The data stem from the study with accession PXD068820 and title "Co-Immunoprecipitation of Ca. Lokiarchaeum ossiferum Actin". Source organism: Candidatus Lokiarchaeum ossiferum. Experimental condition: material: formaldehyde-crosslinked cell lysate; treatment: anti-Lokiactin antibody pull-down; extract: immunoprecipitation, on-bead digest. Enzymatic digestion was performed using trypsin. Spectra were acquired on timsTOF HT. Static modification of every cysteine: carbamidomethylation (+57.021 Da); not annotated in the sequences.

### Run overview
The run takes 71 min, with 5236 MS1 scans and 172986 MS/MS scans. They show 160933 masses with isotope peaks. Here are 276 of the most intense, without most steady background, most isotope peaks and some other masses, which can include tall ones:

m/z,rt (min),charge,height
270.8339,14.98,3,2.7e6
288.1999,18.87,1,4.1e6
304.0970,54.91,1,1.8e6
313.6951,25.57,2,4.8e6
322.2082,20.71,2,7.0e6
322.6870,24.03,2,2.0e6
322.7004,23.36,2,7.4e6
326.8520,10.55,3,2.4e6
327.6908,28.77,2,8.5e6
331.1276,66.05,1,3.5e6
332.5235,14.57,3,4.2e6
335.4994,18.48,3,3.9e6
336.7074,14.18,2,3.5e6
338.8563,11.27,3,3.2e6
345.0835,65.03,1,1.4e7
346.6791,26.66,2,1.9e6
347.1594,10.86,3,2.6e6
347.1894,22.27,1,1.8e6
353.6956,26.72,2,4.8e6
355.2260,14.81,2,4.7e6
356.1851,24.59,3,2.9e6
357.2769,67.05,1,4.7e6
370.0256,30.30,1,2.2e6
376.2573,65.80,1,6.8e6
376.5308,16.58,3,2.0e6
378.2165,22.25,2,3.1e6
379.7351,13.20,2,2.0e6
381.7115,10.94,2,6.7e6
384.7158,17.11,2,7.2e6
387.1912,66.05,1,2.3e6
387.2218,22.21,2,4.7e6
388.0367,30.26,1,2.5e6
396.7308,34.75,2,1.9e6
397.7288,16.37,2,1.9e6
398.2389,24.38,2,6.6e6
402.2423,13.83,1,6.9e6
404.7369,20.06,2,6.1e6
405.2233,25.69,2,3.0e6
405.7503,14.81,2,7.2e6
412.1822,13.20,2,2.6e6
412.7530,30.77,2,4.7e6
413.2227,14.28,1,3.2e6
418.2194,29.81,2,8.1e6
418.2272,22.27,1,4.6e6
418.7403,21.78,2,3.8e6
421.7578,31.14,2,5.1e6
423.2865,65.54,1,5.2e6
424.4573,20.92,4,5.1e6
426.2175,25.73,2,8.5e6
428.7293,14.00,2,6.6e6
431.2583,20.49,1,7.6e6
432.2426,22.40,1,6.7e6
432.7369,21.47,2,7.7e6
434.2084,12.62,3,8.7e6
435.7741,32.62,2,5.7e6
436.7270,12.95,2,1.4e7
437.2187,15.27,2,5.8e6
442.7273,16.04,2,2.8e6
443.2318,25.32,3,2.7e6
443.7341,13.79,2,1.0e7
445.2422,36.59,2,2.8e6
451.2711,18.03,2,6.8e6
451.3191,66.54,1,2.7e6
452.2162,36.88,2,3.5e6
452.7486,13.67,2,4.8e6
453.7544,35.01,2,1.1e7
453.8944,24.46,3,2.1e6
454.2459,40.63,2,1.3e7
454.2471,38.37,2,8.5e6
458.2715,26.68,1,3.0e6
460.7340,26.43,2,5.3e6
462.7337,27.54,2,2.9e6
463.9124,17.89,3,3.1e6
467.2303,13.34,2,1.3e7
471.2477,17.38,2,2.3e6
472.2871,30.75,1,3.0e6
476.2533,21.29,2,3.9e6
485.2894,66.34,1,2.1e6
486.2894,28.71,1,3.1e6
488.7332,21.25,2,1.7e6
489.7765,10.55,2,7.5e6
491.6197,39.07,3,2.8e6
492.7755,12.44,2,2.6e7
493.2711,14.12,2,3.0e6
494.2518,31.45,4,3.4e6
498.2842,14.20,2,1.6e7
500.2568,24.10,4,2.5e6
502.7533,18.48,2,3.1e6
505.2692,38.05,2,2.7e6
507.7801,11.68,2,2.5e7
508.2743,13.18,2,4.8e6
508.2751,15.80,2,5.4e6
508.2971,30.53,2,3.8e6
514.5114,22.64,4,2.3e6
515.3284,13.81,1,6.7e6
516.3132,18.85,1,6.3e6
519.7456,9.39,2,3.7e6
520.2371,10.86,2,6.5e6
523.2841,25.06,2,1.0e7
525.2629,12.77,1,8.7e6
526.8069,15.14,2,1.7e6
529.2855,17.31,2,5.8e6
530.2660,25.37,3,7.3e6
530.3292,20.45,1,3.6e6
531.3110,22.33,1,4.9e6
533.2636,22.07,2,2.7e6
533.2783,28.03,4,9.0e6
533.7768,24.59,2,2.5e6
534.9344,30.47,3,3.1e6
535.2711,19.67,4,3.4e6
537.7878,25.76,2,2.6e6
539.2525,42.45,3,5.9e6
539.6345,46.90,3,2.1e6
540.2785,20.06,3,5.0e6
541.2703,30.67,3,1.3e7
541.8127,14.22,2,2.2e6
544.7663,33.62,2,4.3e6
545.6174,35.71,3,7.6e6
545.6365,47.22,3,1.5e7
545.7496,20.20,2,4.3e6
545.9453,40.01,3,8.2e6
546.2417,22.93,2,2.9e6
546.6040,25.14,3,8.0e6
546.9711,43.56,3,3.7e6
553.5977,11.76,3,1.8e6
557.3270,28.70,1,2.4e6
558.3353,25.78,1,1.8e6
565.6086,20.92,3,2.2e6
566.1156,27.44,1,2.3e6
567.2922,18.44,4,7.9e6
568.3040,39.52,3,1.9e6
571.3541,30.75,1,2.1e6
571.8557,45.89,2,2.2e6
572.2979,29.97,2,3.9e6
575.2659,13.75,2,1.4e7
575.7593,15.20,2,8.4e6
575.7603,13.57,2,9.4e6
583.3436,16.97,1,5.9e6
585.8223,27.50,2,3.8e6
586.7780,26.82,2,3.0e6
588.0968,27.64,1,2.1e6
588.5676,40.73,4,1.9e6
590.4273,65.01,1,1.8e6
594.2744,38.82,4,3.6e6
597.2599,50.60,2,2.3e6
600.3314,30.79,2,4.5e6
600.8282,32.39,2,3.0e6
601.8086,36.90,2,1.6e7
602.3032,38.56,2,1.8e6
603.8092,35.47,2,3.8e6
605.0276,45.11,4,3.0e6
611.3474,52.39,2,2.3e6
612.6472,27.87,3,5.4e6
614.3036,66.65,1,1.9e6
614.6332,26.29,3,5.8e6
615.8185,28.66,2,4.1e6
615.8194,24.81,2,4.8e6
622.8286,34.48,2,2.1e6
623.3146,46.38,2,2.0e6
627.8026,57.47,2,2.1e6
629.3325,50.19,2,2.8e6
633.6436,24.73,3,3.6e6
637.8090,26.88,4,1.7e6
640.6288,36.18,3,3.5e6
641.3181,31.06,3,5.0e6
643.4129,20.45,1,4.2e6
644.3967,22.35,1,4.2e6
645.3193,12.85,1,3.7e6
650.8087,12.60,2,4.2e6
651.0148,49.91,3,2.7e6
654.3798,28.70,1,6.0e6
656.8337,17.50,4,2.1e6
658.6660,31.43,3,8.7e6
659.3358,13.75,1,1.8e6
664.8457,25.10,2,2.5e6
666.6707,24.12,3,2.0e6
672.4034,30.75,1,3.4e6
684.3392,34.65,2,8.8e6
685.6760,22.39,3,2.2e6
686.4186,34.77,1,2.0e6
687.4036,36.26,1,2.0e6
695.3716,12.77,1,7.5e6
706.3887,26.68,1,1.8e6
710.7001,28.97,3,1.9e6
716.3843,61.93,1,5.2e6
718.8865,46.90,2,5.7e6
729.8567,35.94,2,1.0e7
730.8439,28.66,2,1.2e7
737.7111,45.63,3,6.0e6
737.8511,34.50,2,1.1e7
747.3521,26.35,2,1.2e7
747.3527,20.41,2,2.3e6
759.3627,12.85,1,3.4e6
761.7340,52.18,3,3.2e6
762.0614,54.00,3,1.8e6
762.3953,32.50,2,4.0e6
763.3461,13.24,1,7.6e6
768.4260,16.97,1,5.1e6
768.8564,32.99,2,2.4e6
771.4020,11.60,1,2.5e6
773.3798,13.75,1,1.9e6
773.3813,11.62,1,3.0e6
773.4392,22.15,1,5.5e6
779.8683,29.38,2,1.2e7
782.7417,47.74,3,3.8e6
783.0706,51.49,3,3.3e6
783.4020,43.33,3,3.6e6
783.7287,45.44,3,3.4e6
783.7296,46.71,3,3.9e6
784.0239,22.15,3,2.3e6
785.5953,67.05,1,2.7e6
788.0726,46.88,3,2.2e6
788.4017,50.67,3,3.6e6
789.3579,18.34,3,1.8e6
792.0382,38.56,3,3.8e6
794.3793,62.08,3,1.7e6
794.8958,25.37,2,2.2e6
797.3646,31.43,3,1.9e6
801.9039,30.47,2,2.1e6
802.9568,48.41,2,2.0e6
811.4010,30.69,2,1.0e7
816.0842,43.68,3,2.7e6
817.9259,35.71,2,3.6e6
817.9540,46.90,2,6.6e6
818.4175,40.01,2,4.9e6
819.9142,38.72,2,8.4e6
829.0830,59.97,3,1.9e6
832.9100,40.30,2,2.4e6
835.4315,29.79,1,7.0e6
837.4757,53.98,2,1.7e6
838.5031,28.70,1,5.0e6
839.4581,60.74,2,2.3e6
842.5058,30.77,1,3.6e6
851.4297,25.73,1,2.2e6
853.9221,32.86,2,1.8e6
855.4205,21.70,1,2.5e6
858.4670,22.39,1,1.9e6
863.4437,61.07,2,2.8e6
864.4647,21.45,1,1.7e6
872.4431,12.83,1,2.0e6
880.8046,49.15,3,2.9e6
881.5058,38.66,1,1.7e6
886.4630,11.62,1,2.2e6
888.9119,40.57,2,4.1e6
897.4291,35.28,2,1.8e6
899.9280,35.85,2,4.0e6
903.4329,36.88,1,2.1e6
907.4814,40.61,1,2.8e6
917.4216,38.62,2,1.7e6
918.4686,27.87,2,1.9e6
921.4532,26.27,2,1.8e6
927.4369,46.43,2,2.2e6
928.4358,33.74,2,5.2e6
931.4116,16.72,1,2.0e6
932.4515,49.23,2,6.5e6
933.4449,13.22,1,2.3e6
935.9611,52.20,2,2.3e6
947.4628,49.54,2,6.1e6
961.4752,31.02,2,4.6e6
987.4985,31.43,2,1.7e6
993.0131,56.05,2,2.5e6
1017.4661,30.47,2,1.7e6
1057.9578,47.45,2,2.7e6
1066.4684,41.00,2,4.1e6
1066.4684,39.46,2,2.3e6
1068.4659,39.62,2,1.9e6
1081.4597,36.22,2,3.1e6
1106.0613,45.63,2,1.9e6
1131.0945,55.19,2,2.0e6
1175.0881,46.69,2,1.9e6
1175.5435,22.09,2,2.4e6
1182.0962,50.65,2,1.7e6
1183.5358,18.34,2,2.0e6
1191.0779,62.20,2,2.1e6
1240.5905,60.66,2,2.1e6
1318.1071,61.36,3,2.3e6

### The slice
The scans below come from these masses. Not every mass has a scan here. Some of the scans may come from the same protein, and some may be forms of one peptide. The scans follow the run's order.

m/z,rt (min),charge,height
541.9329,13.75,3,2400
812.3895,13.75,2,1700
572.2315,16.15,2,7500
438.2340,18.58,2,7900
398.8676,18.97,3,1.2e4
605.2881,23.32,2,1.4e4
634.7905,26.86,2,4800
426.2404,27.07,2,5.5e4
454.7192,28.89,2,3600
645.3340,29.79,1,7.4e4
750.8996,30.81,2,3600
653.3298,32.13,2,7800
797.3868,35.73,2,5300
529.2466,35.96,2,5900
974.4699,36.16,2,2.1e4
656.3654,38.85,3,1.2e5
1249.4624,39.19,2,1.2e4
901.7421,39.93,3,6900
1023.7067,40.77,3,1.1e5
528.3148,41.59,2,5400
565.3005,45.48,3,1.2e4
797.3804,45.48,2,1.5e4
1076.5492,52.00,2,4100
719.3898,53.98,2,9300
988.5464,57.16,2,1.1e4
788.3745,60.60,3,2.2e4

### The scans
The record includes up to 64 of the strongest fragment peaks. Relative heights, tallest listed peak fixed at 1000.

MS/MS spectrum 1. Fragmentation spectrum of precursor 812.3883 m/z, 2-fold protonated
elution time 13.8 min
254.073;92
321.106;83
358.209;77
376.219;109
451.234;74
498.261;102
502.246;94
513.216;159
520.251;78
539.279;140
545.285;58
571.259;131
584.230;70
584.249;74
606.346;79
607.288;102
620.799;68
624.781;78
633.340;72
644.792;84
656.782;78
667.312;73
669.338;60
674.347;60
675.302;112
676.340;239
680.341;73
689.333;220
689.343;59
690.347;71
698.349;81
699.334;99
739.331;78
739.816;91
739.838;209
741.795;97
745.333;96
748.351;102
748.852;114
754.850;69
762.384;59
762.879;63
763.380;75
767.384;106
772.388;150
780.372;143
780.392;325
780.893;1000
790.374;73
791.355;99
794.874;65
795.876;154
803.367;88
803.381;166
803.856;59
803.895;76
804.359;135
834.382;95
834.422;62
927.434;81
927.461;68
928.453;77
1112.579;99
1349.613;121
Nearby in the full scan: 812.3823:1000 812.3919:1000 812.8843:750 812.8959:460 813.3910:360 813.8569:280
Peak assignments:
- y3, 376.22
- y4, 539.28
- y5, 676.34
- y6, 790.37
- y7, 927.43
- y10²⁺, 620.80
- y11²⁺, 689.33
- b4, 513.22
- b5, 584.25
- b7, 834.38
- b10²⁺, 624.78
- b11, 1349.61
- b11²⁺, 675.30
- b12²⁺, 739.33
- y3-H2O, 358.21
- y6-H2O, 772.39
- y11-H2O²⁺, 680.34
- b5-CH4SO, 520.25
- p-H2O²⁺, 803.38
- p-NH3²⁺, 803.86
- internal LHNH, 502.25
Assignment: VM[Oxidation]HEALHNHYTQK - 99%

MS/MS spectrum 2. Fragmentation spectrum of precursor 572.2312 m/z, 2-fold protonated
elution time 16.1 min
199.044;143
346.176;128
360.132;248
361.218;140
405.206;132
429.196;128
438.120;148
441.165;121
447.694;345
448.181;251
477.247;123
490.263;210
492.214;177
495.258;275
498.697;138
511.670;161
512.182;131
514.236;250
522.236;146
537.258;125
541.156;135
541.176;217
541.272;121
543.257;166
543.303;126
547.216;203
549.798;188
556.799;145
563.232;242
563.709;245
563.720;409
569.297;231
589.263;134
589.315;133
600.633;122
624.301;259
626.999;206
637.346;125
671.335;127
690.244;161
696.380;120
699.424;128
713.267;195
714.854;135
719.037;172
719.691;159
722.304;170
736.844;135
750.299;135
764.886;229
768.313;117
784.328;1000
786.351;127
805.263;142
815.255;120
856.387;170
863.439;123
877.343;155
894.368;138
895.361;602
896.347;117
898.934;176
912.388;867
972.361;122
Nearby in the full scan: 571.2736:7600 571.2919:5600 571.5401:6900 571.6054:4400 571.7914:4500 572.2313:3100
Peak assignments:
- y4, 495.26
- y5, 624.30
- y6, 784.33
- y7, 912.39
- y8²⁺, 492.21
- b3, 360.13
- y4-H2O, 477.25
- y7-H2O, 894.37
- y7-NH3, 895.36
- y7-H2O²⁺, 447.69
- y7-NH3²⁺, 448.18
- p-H2O²⁺, 563.23
- p-NH3²⁺, 563.72
Assignment: CAQCENSFK - 99%
From: N-acetyltransferase domain-containing protein (NEF87_002630, A0ABY6HS57)

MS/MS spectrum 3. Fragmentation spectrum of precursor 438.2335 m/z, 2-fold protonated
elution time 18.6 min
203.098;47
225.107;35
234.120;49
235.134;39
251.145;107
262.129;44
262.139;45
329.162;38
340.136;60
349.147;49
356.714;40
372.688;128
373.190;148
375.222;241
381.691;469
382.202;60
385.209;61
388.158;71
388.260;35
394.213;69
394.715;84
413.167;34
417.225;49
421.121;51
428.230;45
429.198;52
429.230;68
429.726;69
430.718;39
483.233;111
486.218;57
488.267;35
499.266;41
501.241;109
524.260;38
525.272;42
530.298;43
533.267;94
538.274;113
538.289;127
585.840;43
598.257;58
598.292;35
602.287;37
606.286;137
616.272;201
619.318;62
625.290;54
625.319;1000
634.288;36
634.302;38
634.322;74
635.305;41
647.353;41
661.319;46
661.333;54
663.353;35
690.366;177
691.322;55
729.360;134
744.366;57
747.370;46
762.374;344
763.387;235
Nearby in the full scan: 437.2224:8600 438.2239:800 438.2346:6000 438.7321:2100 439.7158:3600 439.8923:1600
Peak assignments:
- y2, 262.14
- y3, 375.22
- y4, 538.29
- y5, 625.32
- y6, 762.37
- y6²⁺, 381.69
- b2, 251.15
- b4, 501.24
- b6, 729.36
- y6-H2O, 744.37
- y6-H2O²⁺, 372.69
- b4-H2O, 483.23
- p-H2O²⁺, 429.23
- p-NH3²⁺, 429.73
- internal HSY, 388.16
Assignment: IHSYIDK - 99%
From: Uncharacterized protein (NEF87_000763, A0ABY6HME9)

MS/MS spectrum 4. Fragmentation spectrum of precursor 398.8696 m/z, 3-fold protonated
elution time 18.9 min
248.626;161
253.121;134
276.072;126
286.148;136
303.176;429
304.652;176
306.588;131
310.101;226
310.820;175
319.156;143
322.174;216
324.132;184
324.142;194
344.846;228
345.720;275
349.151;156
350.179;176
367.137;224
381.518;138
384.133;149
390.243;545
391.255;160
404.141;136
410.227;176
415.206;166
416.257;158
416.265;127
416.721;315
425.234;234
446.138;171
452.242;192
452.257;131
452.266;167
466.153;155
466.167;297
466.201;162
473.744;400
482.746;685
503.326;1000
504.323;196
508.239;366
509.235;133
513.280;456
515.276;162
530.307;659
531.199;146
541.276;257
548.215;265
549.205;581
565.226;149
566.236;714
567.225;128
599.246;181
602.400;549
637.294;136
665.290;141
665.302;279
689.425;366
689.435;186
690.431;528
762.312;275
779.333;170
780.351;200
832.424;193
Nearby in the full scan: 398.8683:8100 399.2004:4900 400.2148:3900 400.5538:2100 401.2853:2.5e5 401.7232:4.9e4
Peak assignments:
- y3, 303.18
- y4, 416.27
- y5, 530.31
- b6, 566.24
- b7, 665.30
- b8, 779.33
- y3-NH3, 286.15
- y5-NH3, 513.28
- b3-H2O, 319.16
- b6-H2O, 548.22
- b6-NH3, 549.21
- b7-H2O²⁺, 324.14
- b8-NH3, 762.31
- internal AHD, 324.13
- internal HDGG, 367.14
Assignment: QAHDGGVNLGAR - 90%
From: Methionine aminopeptidase 1, mitochondrial (NEF87_003172, A0ABY6HVJ2)

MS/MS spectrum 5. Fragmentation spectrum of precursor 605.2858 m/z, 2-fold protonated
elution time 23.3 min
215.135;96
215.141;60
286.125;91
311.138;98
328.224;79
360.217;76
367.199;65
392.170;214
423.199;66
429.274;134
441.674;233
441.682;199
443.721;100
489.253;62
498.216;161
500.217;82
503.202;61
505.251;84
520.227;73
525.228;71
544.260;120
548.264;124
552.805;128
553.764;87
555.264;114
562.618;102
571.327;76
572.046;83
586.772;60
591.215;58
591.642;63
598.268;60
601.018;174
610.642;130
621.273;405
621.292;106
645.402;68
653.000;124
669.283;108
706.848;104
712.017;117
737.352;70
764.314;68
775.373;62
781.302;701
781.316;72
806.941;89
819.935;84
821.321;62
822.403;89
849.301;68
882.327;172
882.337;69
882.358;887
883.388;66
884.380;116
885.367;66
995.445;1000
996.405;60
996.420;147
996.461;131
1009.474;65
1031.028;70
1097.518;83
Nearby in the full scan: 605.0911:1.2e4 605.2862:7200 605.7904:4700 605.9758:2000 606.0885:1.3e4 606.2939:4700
Peak assignments:
- y3, 392.17
- y4, 520.23
- y5, 621.27
- y5²⁺, 311.14
- y6, 781.30
- y7, 882.36
- y7²⁺, 441.68
- y8, 995.45
- y8²⁺, 498.22
- b2, 215.14
- b3, 328.22
- b4, 429.27
- y4-NH3, 503.20
Assignment: TIITCTQCGR - 99%
From: Ferredoxin (NEF87_000082, A0ABY6HLN0)

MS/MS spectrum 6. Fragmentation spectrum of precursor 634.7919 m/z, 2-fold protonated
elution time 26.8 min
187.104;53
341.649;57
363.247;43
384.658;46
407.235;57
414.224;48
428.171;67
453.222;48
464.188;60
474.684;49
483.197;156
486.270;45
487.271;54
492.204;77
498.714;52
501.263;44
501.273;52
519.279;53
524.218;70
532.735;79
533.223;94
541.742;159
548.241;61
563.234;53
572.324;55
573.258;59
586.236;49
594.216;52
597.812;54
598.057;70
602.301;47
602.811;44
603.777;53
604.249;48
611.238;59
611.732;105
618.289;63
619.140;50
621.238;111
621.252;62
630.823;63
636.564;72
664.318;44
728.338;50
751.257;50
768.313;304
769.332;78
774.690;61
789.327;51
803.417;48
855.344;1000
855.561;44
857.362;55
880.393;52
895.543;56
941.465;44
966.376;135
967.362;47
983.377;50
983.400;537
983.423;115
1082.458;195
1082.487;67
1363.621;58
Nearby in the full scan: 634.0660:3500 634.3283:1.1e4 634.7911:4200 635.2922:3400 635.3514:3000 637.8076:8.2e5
Peak assignments:
- y5, 621.24
- y6, 768.31
- y6²⁺, 384.66
- y7, 855.34
- y7²⁺, 428.17
- y8, 983.40
- y8²⁺, 492.20
- y9, 1082.46
- y9²⁺, 541.74
- b5, 501.26
- y8-NH3, 966.38
- y8-H2O²⁺, 483.20
- y9-H2O²⁺, 532.74
- y9-NH3²⁺, 533.22
Assignment: SVVQSFNRGDC - 99%

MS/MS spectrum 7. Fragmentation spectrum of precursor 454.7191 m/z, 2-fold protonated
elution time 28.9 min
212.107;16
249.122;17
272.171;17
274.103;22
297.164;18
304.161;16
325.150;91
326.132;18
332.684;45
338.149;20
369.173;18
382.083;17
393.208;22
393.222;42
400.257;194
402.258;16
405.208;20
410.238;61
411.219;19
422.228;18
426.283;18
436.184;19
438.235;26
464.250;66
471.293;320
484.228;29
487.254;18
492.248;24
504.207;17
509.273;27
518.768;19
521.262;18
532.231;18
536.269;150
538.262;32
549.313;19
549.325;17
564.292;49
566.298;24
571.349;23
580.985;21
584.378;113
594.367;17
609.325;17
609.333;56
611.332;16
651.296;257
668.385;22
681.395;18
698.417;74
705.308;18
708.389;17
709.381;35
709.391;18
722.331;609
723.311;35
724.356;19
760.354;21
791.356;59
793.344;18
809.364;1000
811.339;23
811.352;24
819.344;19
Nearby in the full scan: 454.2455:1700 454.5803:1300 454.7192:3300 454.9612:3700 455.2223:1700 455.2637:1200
Peak assignments:
- y4, 536.27
- y5, 651.30
- y6, 722.33
- y7, 809.36
- b5, 504.21
- y6-NH3, 705.31
- y7-H2O, 791.36
- internal SAD, 274.10
Assignment: VSADMVMR - 99%
From: F420-non-reducing hydrogenase vhc iron-sulfur subunit D (NEF87_004620, A0ABY6HY36)

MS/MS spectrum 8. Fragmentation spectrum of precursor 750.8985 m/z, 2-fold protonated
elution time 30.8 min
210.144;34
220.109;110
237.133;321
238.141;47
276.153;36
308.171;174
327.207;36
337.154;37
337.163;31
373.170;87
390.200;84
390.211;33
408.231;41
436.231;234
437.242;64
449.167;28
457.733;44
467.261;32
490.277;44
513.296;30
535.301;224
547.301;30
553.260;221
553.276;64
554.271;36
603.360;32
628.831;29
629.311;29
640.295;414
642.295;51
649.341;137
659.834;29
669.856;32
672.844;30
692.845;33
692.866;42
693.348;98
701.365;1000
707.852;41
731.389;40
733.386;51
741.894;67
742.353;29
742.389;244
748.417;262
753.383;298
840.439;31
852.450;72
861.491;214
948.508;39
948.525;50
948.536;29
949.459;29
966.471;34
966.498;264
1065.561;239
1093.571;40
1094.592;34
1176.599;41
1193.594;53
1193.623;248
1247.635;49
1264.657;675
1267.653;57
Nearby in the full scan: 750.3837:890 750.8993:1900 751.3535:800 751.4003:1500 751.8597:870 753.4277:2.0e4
Peak assignments:
- y2, 276.15
- y3, 390.20
- y4, 553.26
- y5, 640.30
- y6, 753.38
- y7, 852.45
- y8, 966.50
- y9, 1065.56
- y10, 1193.62
- y11, 1264.66
- y12²⁺, 701.37
- b2, 237.13
- b3, 308.17
- b4, 436.23
- b5, 535.30
- b6, 649.34
- b7, 748.42
- b8, 861.49
- b9, 948.53
- y3-NH3, 373.17
- y8-NH3, 949.46
- y10-NH3, 1176.60
- y11-NH3, 1247.64
- y12-NH3²⁺, 692.85
- b7-NH3, 731.39
- b10-H2O, 1093.57
- b10-H2O²⁺, 547.30
- p-H2O²⁺, 741.89
- p-NH3²⁺, 742.39
- internal HAQ, 337.16
Assignment: VHAQVNVLSYNEK - 99%
From: Proteasome subunit alpha (NEF87_002554, A0ABY6HRY4)

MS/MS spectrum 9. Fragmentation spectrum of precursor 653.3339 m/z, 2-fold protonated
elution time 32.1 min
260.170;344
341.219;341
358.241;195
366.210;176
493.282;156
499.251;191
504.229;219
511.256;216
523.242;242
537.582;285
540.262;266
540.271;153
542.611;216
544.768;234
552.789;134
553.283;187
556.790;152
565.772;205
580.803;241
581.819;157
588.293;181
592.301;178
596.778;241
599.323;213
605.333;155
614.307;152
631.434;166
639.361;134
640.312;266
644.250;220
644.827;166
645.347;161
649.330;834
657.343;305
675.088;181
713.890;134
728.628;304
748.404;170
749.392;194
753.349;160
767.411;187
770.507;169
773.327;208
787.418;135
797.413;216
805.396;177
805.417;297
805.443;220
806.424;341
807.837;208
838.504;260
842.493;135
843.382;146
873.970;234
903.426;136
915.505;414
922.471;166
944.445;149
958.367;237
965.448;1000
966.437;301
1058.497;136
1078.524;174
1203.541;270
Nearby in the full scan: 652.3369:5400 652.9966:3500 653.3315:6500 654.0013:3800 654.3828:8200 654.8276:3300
Peak assignments:
- y6, 592.30
- y7, 649.33
- y8, 748.40
- y9, 805.42
- y10, 965.45
- y11, 1078.52
- b3, 341.22
- b6, 657.34
- y9-H2O, 787.42
- b5-H2O, 540.26
- b6-NH3, 640.31
- b8-H2O, 797.41
- p-NH3²⁺, 644.83
Assignment: INICGVGTTGSAR - 99%
From: ATPase BadF/BadG/BcrA/BcrD type domain-containing protein (NEF87_002901, A0ABY6HSX5)

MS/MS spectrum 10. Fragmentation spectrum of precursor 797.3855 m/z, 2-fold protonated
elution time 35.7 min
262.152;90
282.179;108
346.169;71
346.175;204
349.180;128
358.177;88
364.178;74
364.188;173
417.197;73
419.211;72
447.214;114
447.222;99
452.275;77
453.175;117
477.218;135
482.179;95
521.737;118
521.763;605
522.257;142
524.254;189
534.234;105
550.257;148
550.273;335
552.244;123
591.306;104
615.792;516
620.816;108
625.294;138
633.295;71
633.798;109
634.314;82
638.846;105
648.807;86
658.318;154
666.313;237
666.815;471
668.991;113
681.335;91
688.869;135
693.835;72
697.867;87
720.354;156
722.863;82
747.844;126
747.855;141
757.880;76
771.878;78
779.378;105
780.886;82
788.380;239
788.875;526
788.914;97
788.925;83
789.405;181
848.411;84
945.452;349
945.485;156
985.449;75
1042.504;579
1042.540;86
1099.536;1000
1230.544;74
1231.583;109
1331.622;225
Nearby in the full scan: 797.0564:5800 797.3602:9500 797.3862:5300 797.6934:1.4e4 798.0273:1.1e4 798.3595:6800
Peak assignments:
- y2, 262.15
- y3, 349.18
- y5, 591.31
- y6, 720.35
- y7, 848.41
- y8, 945.45
- y9, 1042.50
- y9²⁺, 521.76
- y10, 1099.54
- y10²⁺, 550.27
- y11²⁺, 615.79
- y12, 1331.62
- y12²⁺, 666.31
- y13²⁺, 747.84
- b3, 364.19
- b5, 552.24
- b3-H2O, 346.18
- b4-H2O, 477.22
- b5-H2O, 534.23
- b9-H2O, 985.45
- a5, 524.25
- p-H2O²⁺, 788.38
- p-NH3²⁺, 788.88
- internal ELSS, 417.20
Assignment: VYTMGPPQEELSSR - 75%

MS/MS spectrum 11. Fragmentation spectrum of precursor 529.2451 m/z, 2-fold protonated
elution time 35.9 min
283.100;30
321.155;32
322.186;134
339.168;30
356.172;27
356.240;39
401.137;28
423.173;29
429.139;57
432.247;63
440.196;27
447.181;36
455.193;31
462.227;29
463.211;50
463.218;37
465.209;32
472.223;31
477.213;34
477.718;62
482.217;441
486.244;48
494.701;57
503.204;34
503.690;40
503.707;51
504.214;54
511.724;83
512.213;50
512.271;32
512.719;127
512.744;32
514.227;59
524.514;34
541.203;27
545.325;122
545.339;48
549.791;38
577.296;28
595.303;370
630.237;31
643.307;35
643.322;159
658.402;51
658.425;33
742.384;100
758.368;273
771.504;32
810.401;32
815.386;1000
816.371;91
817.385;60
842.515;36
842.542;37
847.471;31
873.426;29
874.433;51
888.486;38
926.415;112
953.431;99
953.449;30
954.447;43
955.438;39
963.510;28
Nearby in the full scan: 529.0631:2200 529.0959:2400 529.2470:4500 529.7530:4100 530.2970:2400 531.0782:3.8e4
Peak assignments:
- y2, 322.19
- y3, 482.22
- y4, 595.30
- y5, 758.37
- y6, 815.39
- y7²⁺, 472.22
- y7-NH3, 926.42
- b3-NH3, 283.10
Assignment: NQGYLCFR - 99%
From: N-acetyltransferase domain-containing protein (NEF87_002630, A0ABY6HS57)

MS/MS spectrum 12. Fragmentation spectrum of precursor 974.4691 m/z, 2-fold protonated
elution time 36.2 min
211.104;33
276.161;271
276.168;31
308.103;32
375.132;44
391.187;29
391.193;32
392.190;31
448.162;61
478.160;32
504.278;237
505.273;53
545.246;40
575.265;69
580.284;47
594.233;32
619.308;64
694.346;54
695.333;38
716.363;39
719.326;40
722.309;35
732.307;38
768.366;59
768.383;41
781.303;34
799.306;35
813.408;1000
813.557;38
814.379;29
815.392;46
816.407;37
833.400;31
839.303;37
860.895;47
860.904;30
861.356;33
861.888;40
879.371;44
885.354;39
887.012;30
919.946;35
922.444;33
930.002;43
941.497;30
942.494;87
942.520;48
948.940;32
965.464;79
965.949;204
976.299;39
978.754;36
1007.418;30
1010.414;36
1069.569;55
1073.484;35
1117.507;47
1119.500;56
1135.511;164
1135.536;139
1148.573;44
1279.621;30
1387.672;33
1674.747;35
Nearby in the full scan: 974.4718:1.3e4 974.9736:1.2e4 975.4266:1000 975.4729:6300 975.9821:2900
Peak assignments: nothing assigned
Assignment: no peptide assigned

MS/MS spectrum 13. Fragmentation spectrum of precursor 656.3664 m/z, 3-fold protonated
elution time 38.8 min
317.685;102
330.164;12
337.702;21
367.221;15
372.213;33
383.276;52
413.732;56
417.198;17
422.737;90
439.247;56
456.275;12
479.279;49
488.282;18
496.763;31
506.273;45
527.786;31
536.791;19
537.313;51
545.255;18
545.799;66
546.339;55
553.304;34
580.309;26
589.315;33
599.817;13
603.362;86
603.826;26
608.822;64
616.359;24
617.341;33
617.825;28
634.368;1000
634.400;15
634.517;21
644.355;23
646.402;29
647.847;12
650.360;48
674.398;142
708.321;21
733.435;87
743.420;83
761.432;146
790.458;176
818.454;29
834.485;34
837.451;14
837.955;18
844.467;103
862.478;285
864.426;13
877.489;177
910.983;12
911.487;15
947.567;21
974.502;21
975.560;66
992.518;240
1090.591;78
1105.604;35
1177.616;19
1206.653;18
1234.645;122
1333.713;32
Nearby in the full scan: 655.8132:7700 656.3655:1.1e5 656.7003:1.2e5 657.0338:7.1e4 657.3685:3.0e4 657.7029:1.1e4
Peak assignments:
- y9, 992.52
- y9²⁺, 496.76
- y10, 1105.60
- y10²⁺, 553.30
- y11, 1206.65
- y11²⁺, 603.83
- b5, 603.36
- b6, 674.40
- b6²⁺, 337.70
- b7, 761.43
- b8, 862.48
- b9, 975.56
- b9²⁺, 488.28
- y9-H2O, 974.50
- b7-H2O, 743.42
- b7-H2O²⁺, 372.21
- b8-H2O, 844.47
- b8-H2O²⁺, 422.74
- b9-H2O²⁺, 479.28
- a6, 646.40
- a7, 733.44
- a8, 834.49
- a9, 947.57
- p-H2O³⁺, 650.36
- internal LIYR, 546.34
Assignment: GLIYRASTLASGVP[Oxidation]SRFR - 35%

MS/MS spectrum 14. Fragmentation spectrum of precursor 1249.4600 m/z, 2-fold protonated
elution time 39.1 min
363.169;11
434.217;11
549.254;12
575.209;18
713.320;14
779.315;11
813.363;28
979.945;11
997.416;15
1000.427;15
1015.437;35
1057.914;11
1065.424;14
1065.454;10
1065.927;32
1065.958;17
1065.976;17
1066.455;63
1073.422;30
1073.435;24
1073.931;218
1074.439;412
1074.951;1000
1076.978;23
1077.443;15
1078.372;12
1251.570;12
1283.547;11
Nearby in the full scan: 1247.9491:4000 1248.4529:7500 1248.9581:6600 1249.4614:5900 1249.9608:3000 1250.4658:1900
Peak assignments: nothing assigned
Assignment: no reliable match

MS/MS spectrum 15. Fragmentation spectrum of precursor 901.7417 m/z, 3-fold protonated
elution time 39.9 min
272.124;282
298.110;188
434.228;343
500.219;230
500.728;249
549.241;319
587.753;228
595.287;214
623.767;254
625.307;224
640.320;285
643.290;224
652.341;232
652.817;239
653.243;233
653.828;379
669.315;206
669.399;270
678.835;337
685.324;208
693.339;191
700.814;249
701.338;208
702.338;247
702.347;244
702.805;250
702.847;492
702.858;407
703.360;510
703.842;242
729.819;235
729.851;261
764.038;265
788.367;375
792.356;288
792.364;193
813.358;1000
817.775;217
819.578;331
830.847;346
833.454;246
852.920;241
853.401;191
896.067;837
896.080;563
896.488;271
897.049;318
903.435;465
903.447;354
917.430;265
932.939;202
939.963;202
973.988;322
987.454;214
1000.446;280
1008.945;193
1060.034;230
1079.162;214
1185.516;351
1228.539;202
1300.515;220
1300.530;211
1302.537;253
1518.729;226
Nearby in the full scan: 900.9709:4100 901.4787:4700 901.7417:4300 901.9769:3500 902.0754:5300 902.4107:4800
Peak assignments: nothing assigned
Assignment: unknown

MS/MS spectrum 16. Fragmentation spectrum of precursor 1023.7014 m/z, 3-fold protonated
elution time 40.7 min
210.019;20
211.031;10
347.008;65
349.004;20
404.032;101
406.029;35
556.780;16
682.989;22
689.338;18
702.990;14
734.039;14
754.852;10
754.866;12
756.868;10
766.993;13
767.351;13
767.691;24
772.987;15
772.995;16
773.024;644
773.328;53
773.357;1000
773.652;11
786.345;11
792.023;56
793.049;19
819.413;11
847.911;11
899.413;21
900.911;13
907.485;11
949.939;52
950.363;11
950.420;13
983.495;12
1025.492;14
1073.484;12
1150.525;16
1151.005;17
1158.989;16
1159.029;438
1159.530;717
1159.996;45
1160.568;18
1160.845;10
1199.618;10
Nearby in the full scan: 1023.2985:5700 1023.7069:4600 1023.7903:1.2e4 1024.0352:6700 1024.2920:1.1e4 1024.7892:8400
Peak assignments: nothing assigned
Assignment: none found

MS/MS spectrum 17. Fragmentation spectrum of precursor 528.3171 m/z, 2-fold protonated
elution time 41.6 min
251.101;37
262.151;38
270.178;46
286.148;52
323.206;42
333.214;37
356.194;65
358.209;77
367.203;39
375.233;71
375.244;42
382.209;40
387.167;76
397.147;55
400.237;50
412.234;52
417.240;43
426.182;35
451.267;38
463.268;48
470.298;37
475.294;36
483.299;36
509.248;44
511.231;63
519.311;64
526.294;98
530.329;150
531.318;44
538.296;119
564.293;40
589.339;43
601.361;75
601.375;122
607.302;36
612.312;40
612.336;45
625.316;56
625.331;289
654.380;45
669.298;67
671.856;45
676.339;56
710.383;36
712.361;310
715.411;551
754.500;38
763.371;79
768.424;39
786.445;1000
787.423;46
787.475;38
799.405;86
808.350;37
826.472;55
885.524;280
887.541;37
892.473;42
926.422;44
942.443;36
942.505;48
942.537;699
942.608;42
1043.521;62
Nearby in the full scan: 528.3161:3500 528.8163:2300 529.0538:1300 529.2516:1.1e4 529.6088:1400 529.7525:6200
Peak assignments:
- y3, 417.24
- y4, 530.33
- y5, 601.36
- y6, 715.41
- y6²⁺, 358.21
- y7, 786.45
- y8, 885.52
- y9, 942.54
- b3, 270.18
- b6, 526.29
- y2-H2O, 286.15
- y7-H2O, 768.42
- b4-H2O, 323.21
- p-H2O²⁺, 519.31
- internal VANA, 356.19
Assignment: IGVANALLER - 99%
From: N-acetyltransferase domain-containing protein (NEF87_002630, A0ABY6HS57)

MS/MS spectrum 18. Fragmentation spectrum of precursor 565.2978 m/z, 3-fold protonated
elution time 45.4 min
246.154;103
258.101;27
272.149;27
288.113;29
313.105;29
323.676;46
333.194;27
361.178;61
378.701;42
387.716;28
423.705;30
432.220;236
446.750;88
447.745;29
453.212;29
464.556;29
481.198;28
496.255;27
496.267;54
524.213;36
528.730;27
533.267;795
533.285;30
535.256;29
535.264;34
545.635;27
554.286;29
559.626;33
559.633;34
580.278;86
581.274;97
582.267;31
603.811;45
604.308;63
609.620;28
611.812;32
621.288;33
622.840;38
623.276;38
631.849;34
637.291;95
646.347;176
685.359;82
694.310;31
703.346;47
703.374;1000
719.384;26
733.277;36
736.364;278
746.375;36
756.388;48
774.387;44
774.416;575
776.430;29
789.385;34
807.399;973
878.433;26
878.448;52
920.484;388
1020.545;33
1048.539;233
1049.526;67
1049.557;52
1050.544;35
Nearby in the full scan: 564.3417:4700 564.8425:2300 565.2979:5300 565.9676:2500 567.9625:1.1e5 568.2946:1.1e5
Peak assignments:
- y2, 246.15
- y3, 361.18
- y4, 432.22
- y5, 533.27
- y6, 646.35
- y6²⁺, 323.68
- y7, 703.37
- y8, 774.42
- y8²⁺, 387.72
- b4, 481.20
- b5, 580.28
- b6, 637.29
- b7, 736.36
- b8, 807.40
- b9, 920.48
- b10²⁺, 496.27
- b11, 1048.54
- b13²⁺, 631.85
- y7-H2O, 685.36
- y8-H2O, 756.39
- y8-H2O²⁺, 378.70
- b8-H2O, 789.39
- b13-H2O²⁺, 622.84
- a4, 453.21
- a11, 1020.55
- p-NH3³⁺, 559.63
Assignment: IDDHVGVAIAGLTADAR - 99%
From: Proteasome subunit alpha (NEF87_002554, A0ABY6HRY4)

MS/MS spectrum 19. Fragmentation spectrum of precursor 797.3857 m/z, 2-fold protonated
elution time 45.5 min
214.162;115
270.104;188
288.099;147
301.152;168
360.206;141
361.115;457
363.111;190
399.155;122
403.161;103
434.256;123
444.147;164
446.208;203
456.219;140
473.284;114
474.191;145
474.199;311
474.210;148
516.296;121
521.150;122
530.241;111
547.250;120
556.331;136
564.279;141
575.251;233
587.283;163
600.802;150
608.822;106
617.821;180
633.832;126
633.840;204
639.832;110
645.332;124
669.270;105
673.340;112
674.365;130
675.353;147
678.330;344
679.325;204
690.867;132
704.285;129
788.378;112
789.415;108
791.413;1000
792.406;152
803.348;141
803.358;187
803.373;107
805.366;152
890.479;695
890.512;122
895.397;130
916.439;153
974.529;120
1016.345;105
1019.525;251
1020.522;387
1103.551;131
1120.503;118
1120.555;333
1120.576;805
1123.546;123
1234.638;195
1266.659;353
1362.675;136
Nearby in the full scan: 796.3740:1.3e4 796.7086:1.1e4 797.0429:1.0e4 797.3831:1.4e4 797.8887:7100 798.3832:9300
Peak assignments:
- y5, 564.28
- y6, 678.33
- y7, 791.41
- y8, 890.48
- y9, 1019.53
- y10, 1120.58
- y12, 1362.68
- b3, 361.12
- b4, 474.20
- b5, 575.25
- b6, 704.29
- b7, 803.36
- b8, 916.44
- y5-NH3, 547.25
- y10-NH3, 1103.55
- y11-NH3²⁺, 608.82
- y12-NH3²⁺, 673.34
- a4, 446.21
- p-H2O²⁺, 788.38
- internal CEL, 403.16
Assignment: ACELTEVINQSMAK - 99%
From: Methionine aminopeptidase 1, mitochondrial (NEF87_003172, A0ABY6HVJ2)

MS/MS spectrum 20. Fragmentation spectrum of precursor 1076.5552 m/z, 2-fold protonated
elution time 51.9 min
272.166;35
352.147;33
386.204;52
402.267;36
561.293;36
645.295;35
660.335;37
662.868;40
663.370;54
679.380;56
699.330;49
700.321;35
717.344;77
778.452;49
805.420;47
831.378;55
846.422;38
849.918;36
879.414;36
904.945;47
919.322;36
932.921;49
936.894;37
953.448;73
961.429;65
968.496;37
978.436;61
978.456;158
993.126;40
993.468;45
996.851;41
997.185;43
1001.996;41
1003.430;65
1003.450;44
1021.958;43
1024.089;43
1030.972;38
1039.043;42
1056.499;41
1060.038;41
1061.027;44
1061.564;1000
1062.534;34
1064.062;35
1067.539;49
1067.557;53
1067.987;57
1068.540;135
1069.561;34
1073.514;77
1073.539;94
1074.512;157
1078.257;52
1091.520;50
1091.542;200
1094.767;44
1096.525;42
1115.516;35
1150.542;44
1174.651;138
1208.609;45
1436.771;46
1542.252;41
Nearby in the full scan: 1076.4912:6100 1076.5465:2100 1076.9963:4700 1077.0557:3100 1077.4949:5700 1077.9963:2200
Peak assignments:
- y4, 402.27
- y6, 679.38
- y7, 778.45
- y10, 1061.56
- y11, 1174.65
- b4, 386.20
- b7, 717.34
- b8, 831.38
- b9, 978.46
- b10, 1091.54
- b7-H2O, 699.33
- b7-NH3, 700.32
- b9-NH3, 961.43
- b10-NH3, 1074.51
- p-H2O²⁺, 1067.54
Assignment: TVANTTENFIPGEVYNIAAK - 90%
From: GDP-L-fucose synthase (NEF87_004309, A0ABY6HWW9)

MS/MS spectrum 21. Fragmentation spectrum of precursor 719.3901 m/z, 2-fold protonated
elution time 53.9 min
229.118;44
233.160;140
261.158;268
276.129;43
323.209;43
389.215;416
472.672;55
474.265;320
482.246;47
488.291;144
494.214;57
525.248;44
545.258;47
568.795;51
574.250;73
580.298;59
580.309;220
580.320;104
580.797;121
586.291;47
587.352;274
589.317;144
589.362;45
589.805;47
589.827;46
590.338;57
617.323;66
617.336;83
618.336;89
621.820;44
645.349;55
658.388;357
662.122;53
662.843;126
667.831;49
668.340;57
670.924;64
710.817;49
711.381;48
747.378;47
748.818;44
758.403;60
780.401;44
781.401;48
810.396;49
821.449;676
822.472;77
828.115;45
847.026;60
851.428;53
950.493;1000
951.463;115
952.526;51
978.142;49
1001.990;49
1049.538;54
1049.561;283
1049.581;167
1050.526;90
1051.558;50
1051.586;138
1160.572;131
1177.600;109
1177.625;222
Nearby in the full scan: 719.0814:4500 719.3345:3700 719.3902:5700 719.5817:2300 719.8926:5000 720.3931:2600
Peak assignments:
- y4, 474.27
- y5, 587.35
- y6, 658.39
- y7, 821.45
- y8, 950.49
- y9, 1049.56
- y10, 1177.63
- y10²⁺, 589.32
- y11²⁺, 662.84
- b2, 261.16
- b3, 389.22
- b4, 488.29
- b5, 617.32
- b6, 780.40
- b7, 851.43
- y10-NH3, 1160.57
- y10-H2O²⁺, 580.31
- y10-NH3²⁺, 580.80
- internal VE, 229.12
Assignment: LFQVEYAIEAVR - 99%
From: Proteasome subunit alpha (NEF87_002554, A0ABY6HRY4)

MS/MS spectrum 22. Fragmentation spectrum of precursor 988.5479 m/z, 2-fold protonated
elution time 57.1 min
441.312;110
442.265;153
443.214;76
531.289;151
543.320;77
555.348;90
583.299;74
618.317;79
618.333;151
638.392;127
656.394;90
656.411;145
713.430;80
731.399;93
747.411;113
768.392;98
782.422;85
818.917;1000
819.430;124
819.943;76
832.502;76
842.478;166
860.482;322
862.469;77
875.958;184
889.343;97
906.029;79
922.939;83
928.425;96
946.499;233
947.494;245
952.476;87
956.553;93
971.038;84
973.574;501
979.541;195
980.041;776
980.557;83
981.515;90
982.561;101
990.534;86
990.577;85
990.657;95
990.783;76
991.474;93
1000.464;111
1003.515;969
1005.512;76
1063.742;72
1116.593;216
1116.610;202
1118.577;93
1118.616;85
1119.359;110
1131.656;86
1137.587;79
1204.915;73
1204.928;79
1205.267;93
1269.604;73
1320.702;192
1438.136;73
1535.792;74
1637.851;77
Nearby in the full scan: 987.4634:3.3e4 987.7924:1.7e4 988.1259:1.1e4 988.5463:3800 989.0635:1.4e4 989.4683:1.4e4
Peak assignments:
- y4, 531.29
- y5, 618.32
- y6, 731.40
- y8, 946.50
- y9, 1003.52
- y10, 1116.59
- y12, 1320.70
- y15, 1535.79
- y15²⁺, 768.39
- y16²⁺, 818.92
- b4, 441.31
- b6, 555.35
- b7, 656.39
- b8, 713.43
- b9, 860.48
- b10, 973.57
- b12, 1131.66
- b7-H2O, 638.39
- b9-H2O, 842.48
- p-H2O²⁺, 979.54
- p-NH3²⁺, 980.04
- y8 13C, 947.49
Assignment: ILITGGTGFIGTNLSNELR - 99%
From: GDP-L-fucose synthase (NEF87_004309, A0ABY6HWW9)

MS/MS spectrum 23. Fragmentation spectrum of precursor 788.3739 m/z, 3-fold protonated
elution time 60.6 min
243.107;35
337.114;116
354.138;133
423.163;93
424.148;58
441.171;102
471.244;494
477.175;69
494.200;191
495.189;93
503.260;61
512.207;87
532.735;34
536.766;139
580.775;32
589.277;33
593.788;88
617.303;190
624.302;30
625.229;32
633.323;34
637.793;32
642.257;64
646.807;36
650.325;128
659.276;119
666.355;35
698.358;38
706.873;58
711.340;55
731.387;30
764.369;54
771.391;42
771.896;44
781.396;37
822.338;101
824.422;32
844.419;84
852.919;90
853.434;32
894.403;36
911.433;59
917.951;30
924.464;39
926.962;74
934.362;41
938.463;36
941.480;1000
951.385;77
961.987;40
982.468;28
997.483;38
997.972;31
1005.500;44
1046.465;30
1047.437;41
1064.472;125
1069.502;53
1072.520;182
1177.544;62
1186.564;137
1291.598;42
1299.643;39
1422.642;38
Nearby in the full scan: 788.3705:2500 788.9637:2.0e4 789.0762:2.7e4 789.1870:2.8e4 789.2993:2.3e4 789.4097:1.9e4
Peak assignments:
- y10, 1186.56
- y11, 1299.64
- b3, 354.14
- b8, 951.39
- b9, 1064.47
- b9²⁺, 532.74
- b10, 1177.54
- b10²⁺, 589.28
- b9-H2O, 1046.47
Assignment: DHTYETGFIIELEEITEVQP - 60%
From: GTP-binding protein (NEF87_002033, A0ABY6HQG9), if the peptide is right

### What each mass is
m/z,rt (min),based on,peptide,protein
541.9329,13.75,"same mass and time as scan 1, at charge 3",VM[Oxidation]HEALHNHYTQK,-
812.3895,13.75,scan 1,VM[Oxidation]HEALHNHYTQK,-
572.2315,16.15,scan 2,CAQCENSFK,N-acetyltransferase domain-containing protein (A0ABY6HS57)
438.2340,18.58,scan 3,IHSYIDK,Uncharacterized protein (A0ABY6HME9)
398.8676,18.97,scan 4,QAHDGGVNLGAR,"Methionine aminopeptidase 1, mitochondrial (A0ABY6HVJ2)"
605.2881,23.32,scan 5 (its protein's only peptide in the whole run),TIITCTQCGR,Ferredoxin (A0ABY6HLN0) (rests on one peptide)
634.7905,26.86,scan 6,SVVQSFNRGDC,-
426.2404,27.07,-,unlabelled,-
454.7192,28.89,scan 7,VSADMVMR,F420-non-reducing hydrogenase vhc iron-sulfur subunit D (A0ABY6HY36)
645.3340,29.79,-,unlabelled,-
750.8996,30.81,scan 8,VHAQVNVLSYNEK,Proteasome subunit alpha (A0ABY6HRY4)
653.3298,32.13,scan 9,INICGVGTTGSAR,ATPase BadF/BadG/BcrA/BcrD type domain-containing protein (A0ABY6HSX5)
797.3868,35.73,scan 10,VYTMGPPQEELSSR (uncertain),-
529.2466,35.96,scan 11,NQGYLCFR,N-acetyltransferase domain-containing protein (A0ABY6HS57)
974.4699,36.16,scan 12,unlabelled,-
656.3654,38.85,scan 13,GLIYRASTLASGVP[Oxidation]SRFR (only a guess),-
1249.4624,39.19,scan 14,unlabelled,-
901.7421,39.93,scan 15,unlabelled,-
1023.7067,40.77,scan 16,unlabelled,-
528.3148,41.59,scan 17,IGVANALLER,N-acetyltransferase domain-containing protein (A0ABY6HS57)
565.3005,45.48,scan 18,IDDHVGVAIAGLTADAR,Proteasome subunit alpha (A0ABY6HRY4)
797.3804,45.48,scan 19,ACELTEVINQSMAK,"Methionine aminopeptidase 1, mitochondrial (A0ABY6HVJ2)"
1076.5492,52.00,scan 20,TVANTTENFIPGEVYNIAAK,GDP-L-fucose synthase (A0ABY6HWW9)
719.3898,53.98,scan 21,LFQVEYAIEAVR,Proteasome subunit alpha (A0ABY6HRY4)
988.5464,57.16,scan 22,ILITGGTGFIGTNLSNELR,GDP-L-fucose synthase (A0ABY6HWW9)
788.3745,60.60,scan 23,DHTYETGFIIELEEITEVQP (uncertain),"GTP-binding protein (A0ABY6HQG9), if the peptide is right"

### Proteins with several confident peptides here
- Scans 2, 11 and 17: 3 peptides of N-acetyltransferase domain-containing protein (NEF87_002630, A0ABY6HS57). These scans cover residues 99-108, 191-198 and 228-236 of its 247 residues.
- Scans 4 and 19: 2 peptides of Methionine aminopeptidase 1, mitochondrial (NEF87_003172, A0ABY6HVJ2). These scans cover residues 176-189 and 335-346 of its 405 residues.
- Scans 8, 18 and 21: 3 peptides of Proteasome subunit alpha (NEF87_002554, A0ABY6HRY4). These scans cover residues 16-27, 64-80 and 88-100 of its 234 residues.
- Scans 20 and 22: 2 peptides of GDP-L-fucose synthase (NEF87_004309, A0ABY6HWW9). These scans cover residues 3-21 and 214-233 of its 313 residues.